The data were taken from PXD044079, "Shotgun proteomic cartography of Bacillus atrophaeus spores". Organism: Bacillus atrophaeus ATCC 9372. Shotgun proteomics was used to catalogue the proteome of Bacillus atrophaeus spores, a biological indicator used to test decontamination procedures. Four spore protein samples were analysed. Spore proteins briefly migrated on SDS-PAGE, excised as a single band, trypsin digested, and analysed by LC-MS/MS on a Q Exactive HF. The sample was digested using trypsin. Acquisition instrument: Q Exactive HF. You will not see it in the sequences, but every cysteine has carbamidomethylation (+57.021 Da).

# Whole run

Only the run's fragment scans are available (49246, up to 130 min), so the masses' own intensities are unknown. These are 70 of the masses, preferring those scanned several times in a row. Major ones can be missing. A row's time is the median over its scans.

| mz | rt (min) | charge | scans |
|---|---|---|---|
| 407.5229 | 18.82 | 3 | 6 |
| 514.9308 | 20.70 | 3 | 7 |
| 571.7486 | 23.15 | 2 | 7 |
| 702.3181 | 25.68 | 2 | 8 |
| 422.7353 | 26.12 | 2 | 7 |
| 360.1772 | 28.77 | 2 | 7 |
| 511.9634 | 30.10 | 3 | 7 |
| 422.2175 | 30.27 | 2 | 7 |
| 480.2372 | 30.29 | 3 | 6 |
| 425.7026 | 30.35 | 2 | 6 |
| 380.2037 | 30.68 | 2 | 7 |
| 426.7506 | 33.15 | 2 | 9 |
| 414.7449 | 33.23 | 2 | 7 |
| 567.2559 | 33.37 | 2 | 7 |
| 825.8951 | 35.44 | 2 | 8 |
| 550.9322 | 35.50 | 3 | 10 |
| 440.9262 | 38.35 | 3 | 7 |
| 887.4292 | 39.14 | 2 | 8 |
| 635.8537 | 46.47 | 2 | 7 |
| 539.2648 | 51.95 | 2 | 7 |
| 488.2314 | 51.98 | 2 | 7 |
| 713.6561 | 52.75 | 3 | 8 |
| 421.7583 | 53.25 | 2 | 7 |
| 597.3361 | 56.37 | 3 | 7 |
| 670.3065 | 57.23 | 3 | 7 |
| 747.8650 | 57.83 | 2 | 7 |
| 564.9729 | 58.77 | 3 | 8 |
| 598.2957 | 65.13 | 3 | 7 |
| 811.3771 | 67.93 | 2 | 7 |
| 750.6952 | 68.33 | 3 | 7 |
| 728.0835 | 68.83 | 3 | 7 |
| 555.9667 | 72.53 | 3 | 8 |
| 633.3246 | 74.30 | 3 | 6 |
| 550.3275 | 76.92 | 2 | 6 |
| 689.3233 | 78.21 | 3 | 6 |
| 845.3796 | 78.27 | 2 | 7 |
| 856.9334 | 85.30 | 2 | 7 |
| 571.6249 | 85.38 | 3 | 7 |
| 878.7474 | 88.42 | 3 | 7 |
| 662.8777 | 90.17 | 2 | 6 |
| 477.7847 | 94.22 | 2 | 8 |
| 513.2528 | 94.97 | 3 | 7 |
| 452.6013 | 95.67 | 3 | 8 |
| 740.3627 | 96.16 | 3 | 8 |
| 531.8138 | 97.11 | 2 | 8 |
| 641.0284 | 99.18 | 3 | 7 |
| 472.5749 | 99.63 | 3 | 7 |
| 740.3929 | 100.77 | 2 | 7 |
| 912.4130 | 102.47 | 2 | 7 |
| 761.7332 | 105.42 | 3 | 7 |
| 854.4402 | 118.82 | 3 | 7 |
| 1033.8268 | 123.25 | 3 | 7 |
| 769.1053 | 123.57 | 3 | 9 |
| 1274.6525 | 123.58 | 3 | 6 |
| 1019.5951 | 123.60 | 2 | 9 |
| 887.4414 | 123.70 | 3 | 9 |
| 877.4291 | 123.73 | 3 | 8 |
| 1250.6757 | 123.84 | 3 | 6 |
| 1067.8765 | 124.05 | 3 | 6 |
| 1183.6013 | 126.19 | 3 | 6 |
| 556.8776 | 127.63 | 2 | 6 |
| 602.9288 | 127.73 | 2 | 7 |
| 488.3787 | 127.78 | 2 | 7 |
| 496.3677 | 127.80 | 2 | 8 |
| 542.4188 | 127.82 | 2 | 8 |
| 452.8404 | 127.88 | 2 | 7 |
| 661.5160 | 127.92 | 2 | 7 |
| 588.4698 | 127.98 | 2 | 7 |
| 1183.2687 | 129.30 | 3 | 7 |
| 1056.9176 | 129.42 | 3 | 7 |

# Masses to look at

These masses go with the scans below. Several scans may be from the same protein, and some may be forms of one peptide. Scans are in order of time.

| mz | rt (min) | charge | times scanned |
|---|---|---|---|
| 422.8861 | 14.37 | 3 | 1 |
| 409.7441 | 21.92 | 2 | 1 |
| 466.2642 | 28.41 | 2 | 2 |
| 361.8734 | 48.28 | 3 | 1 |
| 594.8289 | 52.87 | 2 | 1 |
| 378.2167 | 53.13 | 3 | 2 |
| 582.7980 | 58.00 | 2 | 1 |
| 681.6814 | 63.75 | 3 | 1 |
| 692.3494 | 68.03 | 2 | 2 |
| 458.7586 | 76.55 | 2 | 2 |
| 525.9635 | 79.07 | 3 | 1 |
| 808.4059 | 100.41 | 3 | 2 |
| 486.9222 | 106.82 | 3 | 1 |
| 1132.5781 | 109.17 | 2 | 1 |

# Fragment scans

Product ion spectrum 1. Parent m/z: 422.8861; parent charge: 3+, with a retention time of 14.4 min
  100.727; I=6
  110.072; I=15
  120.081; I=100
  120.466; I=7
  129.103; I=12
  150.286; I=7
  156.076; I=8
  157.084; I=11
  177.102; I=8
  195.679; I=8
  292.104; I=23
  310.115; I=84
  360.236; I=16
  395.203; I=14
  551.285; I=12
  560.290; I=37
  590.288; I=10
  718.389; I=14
Annotation: 120.081 (F immonium) | 560.290 (y11++) | 360.236 (y3) | 718.389 (y6) | 551.285 (y11-H2O++) | 590.288 (y5) | 177.102 (a2)
Sequence: FGGTSVKDDKGR
Estimated confidence: probable
Protein: Aspartokinase (BATR1942_06185, A0ABN3Z9D3)

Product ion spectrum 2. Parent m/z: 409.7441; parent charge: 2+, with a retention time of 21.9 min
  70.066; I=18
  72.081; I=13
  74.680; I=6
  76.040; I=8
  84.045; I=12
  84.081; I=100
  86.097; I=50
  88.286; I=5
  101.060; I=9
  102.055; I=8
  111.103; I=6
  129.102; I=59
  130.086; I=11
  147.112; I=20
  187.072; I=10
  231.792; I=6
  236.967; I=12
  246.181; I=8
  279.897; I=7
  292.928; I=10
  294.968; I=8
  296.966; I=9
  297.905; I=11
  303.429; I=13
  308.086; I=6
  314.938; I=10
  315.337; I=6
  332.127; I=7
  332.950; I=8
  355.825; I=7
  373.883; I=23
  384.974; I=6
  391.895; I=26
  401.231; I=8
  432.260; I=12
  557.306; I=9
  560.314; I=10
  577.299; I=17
Annotation: 84.081 (K-NH3 immonium) | 129.102 (y1-H2O) | 86.097 (L/I immonium) | 147.112 (y1) | 577.299 (y5) | 72.081 (V immonium) | 84.045 (E-H2O immonium) | 130.086 (y1-NH3) | 102.055 (E immonium) | 246.181 (y2) | 401.231 (prec-NH3++) | 332.127 (internal AEM)
Sequence: KIAEMVK
Estimated confidence: probable
Protein: UDP-N-acetylmuramoyl-tripeptide--D-alanyl-D-alanine ligase (murF, A0ABM5M5L4)

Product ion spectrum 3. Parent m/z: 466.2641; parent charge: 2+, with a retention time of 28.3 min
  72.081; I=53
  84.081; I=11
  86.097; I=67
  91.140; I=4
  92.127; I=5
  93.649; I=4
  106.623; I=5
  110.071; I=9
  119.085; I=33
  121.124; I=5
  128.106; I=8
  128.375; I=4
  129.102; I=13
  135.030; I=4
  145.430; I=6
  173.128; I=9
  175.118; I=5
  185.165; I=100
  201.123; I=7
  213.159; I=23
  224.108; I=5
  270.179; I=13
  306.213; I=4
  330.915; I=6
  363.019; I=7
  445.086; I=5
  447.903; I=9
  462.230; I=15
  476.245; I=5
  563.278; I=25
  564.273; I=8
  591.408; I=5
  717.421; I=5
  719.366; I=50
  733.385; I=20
Annotation: 185.165 (a2) | 86.097 (L/I immonium) | 72.081 (V immonium) | 719.366 (y8) | 563.278 (y6) | 213.159 (b2) | 462.230 (y5) | 270.179 (b3) | 129.102 (y1-H2O) | 84.081 (K-NH3 immonium) | 173.128 (internal VT-CO) | 201.123 (internal VT)
Sequence: VIGVTGSNGK
Estimated confidence: probable
Protein: UDP-N-acetylmuramoyl-tripeptide--D-alanyl-D-alanine ligase (murF, A0ABM5M5L4)

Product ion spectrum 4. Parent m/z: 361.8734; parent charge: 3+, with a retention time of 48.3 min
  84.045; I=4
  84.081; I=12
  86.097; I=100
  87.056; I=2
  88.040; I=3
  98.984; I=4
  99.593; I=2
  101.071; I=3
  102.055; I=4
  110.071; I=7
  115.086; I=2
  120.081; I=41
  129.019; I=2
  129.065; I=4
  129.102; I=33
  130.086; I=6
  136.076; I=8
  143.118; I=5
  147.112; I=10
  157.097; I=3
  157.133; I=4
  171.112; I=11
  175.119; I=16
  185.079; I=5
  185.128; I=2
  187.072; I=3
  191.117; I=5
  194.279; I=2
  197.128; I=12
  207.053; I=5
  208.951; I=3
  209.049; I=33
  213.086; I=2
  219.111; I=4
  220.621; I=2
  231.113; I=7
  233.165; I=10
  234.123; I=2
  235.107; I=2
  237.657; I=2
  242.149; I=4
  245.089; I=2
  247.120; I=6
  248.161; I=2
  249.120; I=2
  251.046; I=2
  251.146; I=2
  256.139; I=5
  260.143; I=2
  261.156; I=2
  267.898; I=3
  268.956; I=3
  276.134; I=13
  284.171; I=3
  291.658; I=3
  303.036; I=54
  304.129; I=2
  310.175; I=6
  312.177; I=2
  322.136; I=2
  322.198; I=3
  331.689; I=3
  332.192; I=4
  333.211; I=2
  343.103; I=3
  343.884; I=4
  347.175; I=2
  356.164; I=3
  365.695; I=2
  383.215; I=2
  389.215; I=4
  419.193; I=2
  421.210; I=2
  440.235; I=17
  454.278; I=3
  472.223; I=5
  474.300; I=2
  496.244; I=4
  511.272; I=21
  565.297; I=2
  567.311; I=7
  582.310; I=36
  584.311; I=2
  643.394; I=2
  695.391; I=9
Annotation: 86.097 (L/I immonium) | 120.081 (F immonium) | 582.310 (y6) | 511.272 (y5) | 440.235 (y4) | 175.119 (y1) | 276.134 (internal GAF) | 171.112 (b2) | 695.391 (y7) | 110.071 (H immonium) | 191.117 (internal AF-CO) | 143.118 (a2) | 256.139 (y5++) | 129.065 (internal GA) | 242.149 (b3) | 389.215 (b4) | 157.133 (internal IA-CO) | 219.111 (internal AF) | 291.658 (y6++) | 101.071 (internal GA-CO) | 185.128 (internal IA) | 220.621 (y4++) | 383.215 (y3) | 312.177 (y2)
Sequence: LGAFIAAGAHR
Estimated confidence: confident
Protein: UDP-N-acetylmuramoyl-tripeptide--D-alanyl-D-alanine ligase (murF, A0ABM5M5L4)

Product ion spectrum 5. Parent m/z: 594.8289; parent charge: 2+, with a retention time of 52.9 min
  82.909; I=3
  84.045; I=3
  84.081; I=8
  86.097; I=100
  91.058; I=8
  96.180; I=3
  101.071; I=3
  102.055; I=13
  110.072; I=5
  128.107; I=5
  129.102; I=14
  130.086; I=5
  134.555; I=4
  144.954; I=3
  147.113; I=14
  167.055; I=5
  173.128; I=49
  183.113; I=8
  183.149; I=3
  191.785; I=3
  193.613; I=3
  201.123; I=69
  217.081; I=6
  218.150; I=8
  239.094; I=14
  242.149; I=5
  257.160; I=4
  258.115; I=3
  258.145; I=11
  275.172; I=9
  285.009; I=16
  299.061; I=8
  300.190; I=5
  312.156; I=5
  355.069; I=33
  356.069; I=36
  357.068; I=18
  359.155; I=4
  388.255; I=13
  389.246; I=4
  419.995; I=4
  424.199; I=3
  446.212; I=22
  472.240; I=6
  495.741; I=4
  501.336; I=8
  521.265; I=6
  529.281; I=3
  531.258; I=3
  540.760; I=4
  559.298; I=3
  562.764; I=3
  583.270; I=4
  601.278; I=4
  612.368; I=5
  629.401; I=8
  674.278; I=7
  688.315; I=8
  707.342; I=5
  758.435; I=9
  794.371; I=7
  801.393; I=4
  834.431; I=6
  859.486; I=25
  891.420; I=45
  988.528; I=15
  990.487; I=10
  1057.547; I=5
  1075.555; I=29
Annotation: 86.097 (L/I immonium) | 201.123 (b2) | 173.128 (a2) | 1075.555 (y9) | 859.486 (y7) | 988.528 (y8) | 147.113 (y1) | 129.102 (y1-H2O) | 102.055 (E immonium) | 388.255 (y3) | 258.145 (y2-NH3) | 758.435 (y6) | 275.172 (y2) | 501.336 (y4) | 183.113 (b2-H2O) | 84.081 (K-NH3 immonium) | 629.401 (y5) | 688.315 (b6) | 472.240 (internal TEQL) | 217.081 (internal SE) | 312.156 (b3-H2O) | 130.086 (y1-NH3) | 1057.547 (y9-H2O) | 242.149 (internal QL) | 612.368 (y5-NH3) | 257.160 (y2-H2O) | 801.393 (b7) | 359.155 (internal TEQ) | 101.071 (Q immonium) | 84.045 (E-H2O immonium) | 529.281 (y9-H2O++)
Sequence: ISETEQLIQK
Estimated confidence: confident
Protein: Phosphoribosylaminoimidazole-succinocarboxamide synthase (purC, A0ABM5LTP0)
Looks chimeric with: TVVPSNPYDAK [z=2] - 218.150 (y2) | 300.190 (b3) | 794.371 (y7) | 891.420 (y8) | 990.487 (y9)

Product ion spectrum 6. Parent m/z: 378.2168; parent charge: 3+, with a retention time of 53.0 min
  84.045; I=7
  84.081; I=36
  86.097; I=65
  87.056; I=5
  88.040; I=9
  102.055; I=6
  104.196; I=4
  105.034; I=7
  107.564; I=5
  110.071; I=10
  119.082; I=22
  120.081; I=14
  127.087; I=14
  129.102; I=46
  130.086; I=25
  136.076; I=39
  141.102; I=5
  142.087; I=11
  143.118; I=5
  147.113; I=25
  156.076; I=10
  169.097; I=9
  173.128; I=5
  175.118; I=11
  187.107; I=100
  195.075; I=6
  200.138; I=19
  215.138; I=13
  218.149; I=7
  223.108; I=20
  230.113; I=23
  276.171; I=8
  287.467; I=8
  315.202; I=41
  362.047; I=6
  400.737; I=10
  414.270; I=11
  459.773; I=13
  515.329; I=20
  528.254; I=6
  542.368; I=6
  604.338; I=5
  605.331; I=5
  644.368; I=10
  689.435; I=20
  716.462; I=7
Annotation: 187.107 (a2) | 129.102 (y1-H2O) | 315.202 (y3) | 84.081 (K-NH3 immonium) | 130.086 (y1-NH3) | 147.113 (y1) | 689.435 (y6) | 200.138 (y2-H2O) | 120.081 (F immonium) | 459.773 (y8++) | 414.270 (y4) | 400.737 (y7-NH3++) | 88.040 (a1) | 218.149 (y2) | 84.045 (Q-NH3 immonium) | 542.368 (y5)
Sequence: DVTQFKVPAK
Estimated confidence: confident
Protein: Aspartokinase (BATR1942_06185, A0ABN3Z9D3)

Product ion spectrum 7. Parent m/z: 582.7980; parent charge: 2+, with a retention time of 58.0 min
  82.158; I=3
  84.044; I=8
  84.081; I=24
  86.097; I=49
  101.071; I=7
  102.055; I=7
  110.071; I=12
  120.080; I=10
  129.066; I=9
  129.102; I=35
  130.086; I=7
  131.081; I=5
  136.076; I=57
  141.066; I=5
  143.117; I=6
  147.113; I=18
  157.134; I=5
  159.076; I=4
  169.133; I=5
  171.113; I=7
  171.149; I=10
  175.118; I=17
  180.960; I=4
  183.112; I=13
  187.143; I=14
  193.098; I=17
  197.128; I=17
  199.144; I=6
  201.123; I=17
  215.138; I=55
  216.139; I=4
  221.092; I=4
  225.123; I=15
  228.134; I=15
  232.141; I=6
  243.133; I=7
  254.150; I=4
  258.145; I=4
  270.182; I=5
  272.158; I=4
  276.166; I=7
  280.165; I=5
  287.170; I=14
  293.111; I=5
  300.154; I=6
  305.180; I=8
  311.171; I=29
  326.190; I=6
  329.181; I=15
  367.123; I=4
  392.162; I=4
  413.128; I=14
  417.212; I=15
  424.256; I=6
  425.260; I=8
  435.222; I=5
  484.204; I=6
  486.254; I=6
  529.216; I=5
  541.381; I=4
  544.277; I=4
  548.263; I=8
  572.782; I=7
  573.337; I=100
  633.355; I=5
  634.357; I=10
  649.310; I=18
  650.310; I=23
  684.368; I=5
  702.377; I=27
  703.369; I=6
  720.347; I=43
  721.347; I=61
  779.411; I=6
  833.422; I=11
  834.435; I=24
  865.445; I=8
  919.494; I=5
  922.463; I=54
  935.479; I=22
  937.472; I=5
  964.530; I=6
Annotation: 573.337 (y5) | 136.076 (Y immonium) | 215.138 (a2) | 922.463 (y8) | 86.097 (L/I immonium) | 702.377 (y6) | 175.118 (y1) | 225.123 (b2-H2O) | 287.170 (y5++) | 865.445 (y7) | 84.044 (E-H2O immonium) | 276.166 (y2) | 102.055 (a1) | 243.133 (b2) | 300.154 (b3) | 684.368 (y6-H2O) | 272.158 (a3)
Sequence: ELGYEPTVTR
Estimated confidence: confident
Protein: Aspartokinase (BATR1942_06185, A0ABN3Z9D3)
Looks chimeric with: GAVTIATNMAGR [z=2] - 129.066 (b2) | 228.134 (b3) | 232.141 (y2) | 329.181 (b4) | 548.263 (y5) | 649.310 (y6) | 720.347 (y7) | 833.422 (y8)

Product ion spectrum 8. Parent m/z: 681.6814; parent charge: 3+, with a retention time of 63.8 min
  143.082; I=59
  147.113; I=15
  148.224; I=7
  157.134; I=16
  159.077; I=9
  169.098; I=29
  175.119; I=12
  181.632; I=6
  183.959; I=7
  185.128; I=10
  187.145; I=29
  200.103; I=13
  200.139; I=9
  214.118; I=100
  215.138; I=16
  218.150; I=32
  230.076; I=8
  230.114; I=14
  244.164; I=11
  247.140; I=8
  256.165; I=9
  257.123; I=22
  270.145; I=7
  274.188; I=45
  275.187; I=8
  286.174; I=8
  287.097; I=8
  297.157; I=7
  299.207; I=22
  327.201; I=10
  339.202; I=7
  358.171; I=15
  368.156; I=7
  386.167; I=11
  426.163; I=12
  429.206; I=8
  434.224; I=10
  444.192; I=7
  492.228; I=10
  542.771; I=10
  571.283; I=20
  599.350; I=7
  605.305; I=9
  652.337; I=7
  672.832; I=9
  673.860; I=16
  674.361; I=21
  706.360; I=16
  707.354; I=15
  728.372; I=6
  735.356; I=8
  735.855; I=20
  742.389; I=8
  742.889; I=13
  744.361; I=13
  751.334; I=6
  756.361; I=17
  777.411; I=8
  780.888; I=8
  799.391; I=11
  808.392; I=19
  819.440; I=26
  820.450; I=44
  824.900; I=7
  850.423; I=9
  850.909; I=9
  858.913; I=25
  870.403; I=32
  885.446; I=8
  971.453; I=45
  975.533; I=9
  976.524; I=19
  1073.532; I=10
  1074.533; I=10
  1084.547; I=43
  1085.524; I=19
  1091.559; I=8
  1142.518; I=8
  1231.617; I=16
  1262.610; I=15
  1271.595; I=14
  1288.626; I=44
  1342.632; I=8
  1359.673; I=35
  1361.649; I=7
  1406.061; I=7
Annotation: 214.118 (b3) | 143.082 (b2) | 971.453 (y9) | 1288.626 (y12) | 1084.547 (y10) | 1359.673 (y13) | 218.150 (y2) | 870.403 (y8) | 187.145 (internal LT-CO) | 858.913 (y17++) | 257.123 (internal GAQ) | 299.207 (a4) | 571.283 (y5) | 735.855 (y14-NH3++) | 808.392 (y16++) | 756.361 (y7) | 157.134 (internal AL-CO) | 215.138 (internal LT) | 1231.617 (y11) | 147.113 (y1) | 358.171 (internal TGAQ) | 1271.595 (y12-NH3) | 230.114 (internal TGA) | 744.361 (y14++) | 200.103 (internal AQ) | 799.391 (y16-H2O++) | 434.224 (y4) | 185.128 (internal AL) | 327.201 (b4) | 542.771 (y10++) | 200.139 (y2-H2O) | 159.077 (internal TG) | 256.165 (internal AAL) | 1342.632 (y13-NH3) | 735.356 (y14-H2O++) | 286.174 (internal ALT)
Sequence: AAALTGAQAGFLTNGQHTDAK
Estimated confidence: confident
Protein: Aspartokinase (BATR1942_06185, A0ABN3Z9D3)

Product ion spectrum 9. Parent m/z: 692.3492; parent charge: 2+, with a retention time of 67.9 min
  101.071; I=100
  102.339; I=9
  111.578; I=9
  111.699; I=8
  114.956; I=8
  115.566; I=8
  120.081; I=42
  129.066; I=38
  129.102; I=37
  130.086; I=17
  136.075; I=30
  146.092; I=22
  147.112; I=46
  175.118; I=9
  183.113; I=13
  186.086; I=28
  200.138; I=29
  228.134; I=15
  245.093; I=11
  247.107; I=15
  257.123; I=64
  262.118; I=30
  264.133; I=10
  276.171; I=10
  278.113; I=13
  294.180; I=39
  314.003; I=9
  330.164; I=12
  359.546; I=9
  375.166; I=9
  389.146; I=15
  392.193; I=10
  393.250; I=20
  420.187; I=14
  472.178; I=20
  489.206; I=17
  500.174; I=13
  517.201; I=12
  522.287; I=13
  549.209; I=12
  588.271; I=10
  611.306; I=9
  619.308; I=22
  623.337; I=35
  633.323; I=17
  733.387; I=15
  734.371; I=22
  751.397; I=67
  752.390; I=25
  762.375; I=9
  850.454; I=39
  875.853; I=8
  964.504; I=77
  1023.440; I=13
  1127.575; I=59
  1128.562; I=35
Annotation: 101.071 (a2) | 964.504 (y8) | 751.397 (y6) | 257.123 (b3) | 1127.575 (y9) | 147.112 (y1) | 120.081 (F immonium) | 294.180 (y2) | 129.066 (b2) | 129.102 (y1-H2O) | 623.337 (y5) | 136.075 (Y immonium) | 200.138 (internal VQ-CO) | 186.086 (internal GQ) | 734.371 (y6-NH3) | 619.308 (y10-H2O++) | 393.250 (y3) | 130.086 (y1-NH3) | 733.387 (y6-H2O) | 228.134 (internal VQ) | 420.187 (b4) | 522.287 (y4) | 278.113 (internal YN) | 517.201 (b5-NH3) | 330.164 (internal TEV) | 392.193 (a4) | 276.171 (y2-H2O)
Sequence: AGQYNVQTEVFK
Estimated confidence: confident
Protein: Aspartokinase (BATR1942_06185, A0ABN3Z9D3)

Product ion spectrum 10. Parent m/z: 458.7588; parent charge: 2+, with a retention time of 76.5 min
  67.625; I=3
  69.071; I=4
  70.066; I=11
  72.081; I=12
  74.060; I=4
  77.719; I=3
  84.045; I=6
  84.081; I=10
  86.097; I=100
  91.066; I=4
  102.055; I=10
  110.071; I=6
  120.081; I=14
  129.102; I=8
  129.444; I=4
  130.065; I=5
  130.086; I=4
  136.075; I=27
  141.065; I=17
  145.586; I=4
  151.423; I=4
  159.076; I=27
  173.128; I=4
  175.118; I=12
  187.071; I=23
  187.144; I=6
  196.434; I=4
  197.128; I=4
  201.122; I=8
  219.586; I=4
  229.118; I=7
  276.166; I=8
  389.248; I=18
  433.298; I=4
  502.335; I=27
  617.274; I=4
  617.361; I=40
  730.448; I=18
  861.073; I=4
Annotation: 86.097 (L/I immonium) | 617.361 (y5) | 502.335 (y4) | 159.076 (a2) | 187.071 (b2) | 389.248 (y3) | 730.448 (y6) | 175.118 (y1) | 102.055 (E immonium) | 201.122 (internal ID-CO) | 276.166 (y2) | 229.118 (internal ID) | 84.045 (E-H2O immonium) | 74.060 (T immonium)
Sequence: GEIDLLTR
Estimated confidence: confident
Protein: UDP-N-acetylmuramoyl-tripeptide--D-alanyl-D-alanine ligase (murF, A0ABM5M5L4)

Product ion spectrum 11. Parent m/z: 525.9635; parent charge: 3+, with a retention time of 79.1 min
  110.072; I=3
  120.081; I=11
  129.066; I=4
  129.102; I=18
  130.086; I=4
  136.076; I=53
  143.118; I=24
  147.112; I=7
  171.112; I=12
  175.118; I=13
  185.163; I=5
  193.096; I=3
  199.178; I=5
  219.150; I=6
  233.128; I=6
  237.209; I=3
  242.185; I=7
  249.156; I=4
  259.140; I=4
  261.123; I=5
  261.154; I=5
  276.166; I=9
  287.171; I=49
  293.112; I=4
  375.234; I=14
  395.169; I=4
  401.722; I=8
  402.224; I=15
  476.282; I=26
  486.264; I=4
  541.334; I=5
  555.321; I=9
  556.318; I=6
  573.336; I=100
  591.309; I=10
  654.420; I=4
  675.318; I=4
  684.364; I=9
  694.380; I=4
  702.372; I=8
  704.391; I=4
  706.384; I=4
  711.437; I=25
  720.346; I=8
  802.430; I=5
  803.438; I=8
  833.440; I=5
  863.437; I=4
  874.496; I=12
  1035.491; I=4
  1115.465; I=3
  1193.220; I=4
Against scan 7, this peptide measures about 411.29 Da heavier. Shared peaks include scan 7's y1, y2, y5, y5++ and y6. Moved by the same mass: that scan's b2 to 654.420 (b6 here), b3 to 711.437 (b7 here).
Annotation: 573.336 (y5) | 136.076 (Y immonium) | 287.171 (y5++) | 476.282 (y4) | 711.437 (b7) | 143.118 (a2) | 375.234 (y3) | 175.118 (y1) | 874.496 (b8) | 171.112 (b2) | 684.364 (y6-H2O) | 276.166 (y2) | 555.321 (y5-H2O) | 702.372 (y6) | 242.185 (internal LK) | 541.334 (b5) | 654.420 (b6) | 694.380 (y12-H2O++) | 293.112 (internal YE) | 259.140 (y2-NH3)
Sequence: GILKELGYEPTVTR
Estimated confidence: confident
Protein: Aspartokinase (BATR1942_06185, A0ABN3Z9D3)

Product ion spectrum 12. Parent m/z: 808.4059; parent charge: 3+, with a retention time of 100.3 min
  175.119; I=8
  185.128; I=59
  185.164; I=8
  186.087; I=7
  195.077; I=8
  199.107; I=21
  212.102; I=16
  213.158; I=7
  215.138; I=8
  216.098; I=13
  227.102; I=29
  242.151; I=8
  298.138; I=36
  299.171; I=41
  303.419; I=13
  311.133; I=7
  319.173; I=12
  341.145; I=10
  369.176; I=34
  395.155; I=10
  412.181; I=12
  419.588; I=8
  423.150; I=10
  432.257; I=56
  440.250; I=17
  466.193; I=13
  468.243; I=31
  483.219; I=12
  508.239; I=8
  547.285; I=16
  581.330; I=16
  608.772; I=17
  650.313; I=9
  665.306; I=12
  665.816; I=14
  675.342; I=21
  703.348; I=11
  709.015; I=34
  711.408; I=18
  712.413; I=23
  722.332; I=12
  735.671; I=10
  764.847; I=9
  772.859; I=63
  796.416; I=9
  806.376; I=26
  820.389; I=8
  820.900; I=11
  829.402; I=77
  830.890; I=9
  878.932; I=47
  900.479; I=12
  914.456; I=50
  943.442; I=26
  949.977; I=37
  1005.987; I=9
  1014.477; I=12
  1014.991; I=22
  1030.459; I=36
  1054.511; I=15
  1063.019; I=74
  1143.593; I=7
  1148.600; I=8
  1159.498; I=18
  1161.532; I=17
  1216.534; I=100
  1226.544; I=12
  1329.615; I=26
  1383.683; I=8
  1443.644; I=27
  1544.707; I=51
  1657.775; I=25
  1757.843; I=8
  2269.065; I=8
Annotation: 1216.534 (y11) | 829.402 (y15++) | 1063.019 (y20++) | 772.859 (y14++) | 185.128 (b2) | 432.257 (y4) | 1544.707 (y14) | 914.456 (y17++) | 878.932 (y16++) | 299.171 (b3) | 949.977 (y18++) | 298.138 (internal PEA) | 1030.459 (y9) | 369.176 (internal PEAA) | 709.015 (y20+++) | 468.243 (internal PEAAV) | 227.102 (internal PE) | 1443.644 (y13) | 943.442 (y8) | 806.376 (y7) | 1329.615 (y12) | 1657.775 (y15) | 675.342 (y6) | 199.107 (internal PE-CO) | 1159.498 (y10) | 608.772 (y11++) | 581.330 (internal PEAAVI) | 212.102 (internal NP) | 547.285 (y5) | 1054.511 (y20-NH3++) | 216.098 (internal TN) | 722.332 (y13++) | 319.173 (y3) | 412.181 (internal ANPE) | 665.306 (y12++) | 1014.477 (y19++) | 820.900 (y15-NH3++) | 341.145 (internal NPE) | 1005.987 (y19-NH3++) | 650.313 (b7-NH3) | 508.239 (b5-NH3) | 215.138 (internal IT) | 242.151 (internal AAV) | 185.164 (internal VI-CO) | 175.119 (y1) | 820.389 (y15-H2O++) | 213.158 (internal VI) | 186.087 (internal AN)
Sequence: LANPEAAVITNIGESHMQDLGSR
Estimated confidence: confident
Protein: UDP-N-acetylmuramoyl-tripeptide--D-alanyl-D-alanine ligase (murF, A0ABM5M5L4)

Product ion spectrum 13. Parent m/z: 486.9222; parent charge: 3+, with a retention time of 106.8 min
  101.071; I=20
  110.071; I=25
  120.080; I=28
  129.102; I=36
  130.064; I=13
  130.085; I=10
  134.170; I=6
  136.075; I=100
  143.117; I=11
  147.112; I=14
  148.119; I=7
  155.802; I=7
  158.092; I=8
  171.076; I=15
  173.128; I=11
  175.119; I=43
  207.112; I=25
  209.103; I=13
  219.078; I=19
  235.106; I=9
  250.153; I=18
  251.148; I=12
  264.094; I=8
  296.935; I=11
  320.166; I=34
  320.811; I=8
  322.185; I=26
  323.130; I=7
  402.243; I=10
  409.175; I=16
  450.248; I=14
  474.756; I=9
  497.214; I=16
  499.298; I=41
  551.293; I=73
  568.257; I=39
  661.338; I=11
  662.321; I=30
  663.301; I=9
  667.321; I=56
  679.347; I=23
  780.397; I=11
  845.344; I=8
Annotation: 551.293 (y4) | 667.321 (b6) | 175.119 (y1) | 568.257 (b5) | 662.321 (y5-NH3) | 120.080 (F immonium) | 322.185 (y2) | 110.071 (H immonium) | 679.347 (y5) | 101.071 (Q immonium) | 219.078 (a2) | 497.214 (b4) | 450.248 (y3) | 209.103 (internal HA) | 251.148 (internal LH) | 661.338 (y5-H2O) | 780.397 (b7) | 158.092 (y1-NH3)
Sequence: DMLHAVLQTQFR
Estimated confidence: confident
Protein: UDP-N-acetylmuramoyl-tripeptide--D-alanyl-D-alanine ligase (murF, A0ABM5M5L4)

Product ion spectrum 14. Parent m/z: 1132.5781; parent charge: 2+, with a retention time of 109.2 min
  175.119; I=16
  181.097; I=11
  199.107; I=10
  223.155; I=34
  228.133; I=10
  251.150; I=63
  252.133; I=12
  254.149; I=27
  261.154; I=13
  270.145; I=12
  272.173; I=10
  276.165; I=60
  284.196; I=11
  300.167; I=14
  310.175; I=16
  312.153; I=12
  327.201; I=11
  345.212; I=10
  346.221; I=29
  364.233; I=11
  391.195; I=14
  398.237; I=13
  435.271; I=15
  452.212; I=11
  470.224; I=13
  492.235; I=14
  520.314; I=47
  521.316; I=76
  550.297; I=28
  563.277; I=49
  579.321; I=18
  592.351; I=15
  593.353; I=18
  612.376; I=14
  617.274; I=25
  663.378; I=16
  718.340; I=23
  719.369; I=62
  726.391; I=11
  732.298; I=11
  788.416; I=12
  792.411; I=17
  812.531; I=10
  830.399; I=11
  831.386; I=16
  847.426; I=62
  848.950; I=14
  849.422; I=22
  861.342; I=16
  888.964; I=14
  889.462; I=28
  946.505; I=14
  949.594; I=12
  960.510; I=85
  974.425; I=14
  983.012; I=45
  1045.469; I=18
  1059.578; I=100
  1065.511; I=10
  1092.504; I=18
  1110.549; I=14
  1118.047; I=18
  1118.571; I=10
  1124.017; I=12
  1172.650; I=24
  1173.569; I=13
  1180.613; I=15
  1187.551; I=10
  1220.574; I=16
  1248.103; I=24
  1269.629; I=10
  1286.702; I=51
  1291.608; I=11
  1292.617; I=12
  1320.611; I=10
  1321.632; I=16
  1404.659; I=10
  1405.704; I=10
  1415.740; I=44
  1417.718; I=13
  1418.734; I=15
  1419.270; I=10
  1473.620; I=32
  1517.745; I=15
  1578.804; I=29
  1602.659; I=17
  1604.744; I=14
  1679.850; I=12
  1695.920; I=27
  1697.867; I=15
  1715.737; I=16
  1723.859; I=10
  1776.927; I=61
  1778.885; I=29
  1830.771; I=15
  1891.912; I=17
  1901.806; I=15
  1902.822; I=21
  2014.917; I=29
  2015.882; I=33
Annotation: 1059.578 (y10) | 960.510 (y9) | 719.369 (y7) | 847.426 (y8) | 1776.927 (y16) | 276.165 (y2) | 1286.702 (y12) | 563.277 (y5) | 1415.740 (y13) | 1578.804 (y14) | 889.462 (y16++ iso1) | 254.149 (b3-H2O) | 1172.650 (y11) | 718.340 (internal PTYENI) | 1891.912 (y17) | 831.386 (b8-H2O) | 175.119 (y1) | 492.235 (y4) | 391.195 (y3) | 888.964 (y16++) | 1417.718 (b13) | 398.237 (internal VIQG) | 470.224 (b5-H2O) | 1679.850 (y15) | 327.201 (internal NIV) | 830.399 (y8-NH3) | 1187.551 (b11-H2O) | 228.133 (internal GVA)
Sequence: GTLTDPTYENIVIQGVATDTR
Estimated confidence: confident
Protein: UDP-N-acetylmuramoyl-tripeptide--D-alanyl-D-alanine ligase (murF, A0ABM5M5L4)

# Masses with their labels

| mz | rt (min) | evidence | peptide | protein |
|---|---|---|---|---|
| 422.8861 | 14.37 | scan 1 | FGGTSVKDDKGR | Aspartokinase (A0ABN3Z9D3) |
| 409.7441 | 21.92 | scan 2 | KIAEMVK | murF |
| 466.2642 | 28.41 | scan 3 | VIGVTGSNGK | murF |
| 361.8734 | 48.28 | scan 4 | LGAFIAAGAHR | murF |
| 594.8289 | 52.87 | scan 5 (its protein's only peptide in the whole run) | ISETEQLIQK | purC (rests on one peptide) |
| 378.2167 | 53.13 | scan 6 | DVTQFKVPAK | Aspartokinase (A0ABN3Z9D3) |
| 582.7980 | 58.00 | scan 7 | ELGYEPTVTR | Aspartokinase (A0ABN3Z9D3) |
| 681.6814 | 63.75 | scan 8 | AAALTGAQAGFLTNGQHTDAK | Aspartokinase (A0ABN3Z9D3) |
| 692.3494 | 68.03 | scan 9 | AGQYNVQTEVFK | Aspartokinase (A0ABN3Z9D3) |
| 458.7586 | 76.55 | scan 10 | GEIDLLTR | murF |
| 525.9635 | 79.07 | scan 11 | GILKELGYEPTVTR | Aspartokinase (A0ABN3Z9D3) |
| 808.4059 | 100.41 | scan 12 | LANPEAAVITNIGESHMQDLGSR | murF |
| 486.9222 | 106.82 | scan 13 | DMLHAVLQTQFR | murF |
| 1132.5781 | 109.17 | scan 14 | GTLTDPTYENIVIQGVATDTR | murF |

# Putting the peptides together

- Scans 1, 6, 7, 8, 9 and 11: 6 peptides of Aspartokinase (BATR1942_06185, A0ABN3Z9D3). These scans cover residues 8-19, 97-117, 270-291 and 324-337 of its 404 residues.
- Scans 2, 3, 4, 10, 12, 13 and 14: 7 peptides of UDP-N-acetylmuramoyl-tripeptide--D-alanyl-D-alanine ligase (murF, A0ABM5M5L4). These scans cover residues 8-35, 108-117, 122-133, 171-201 and 395-405 of its 455 residues.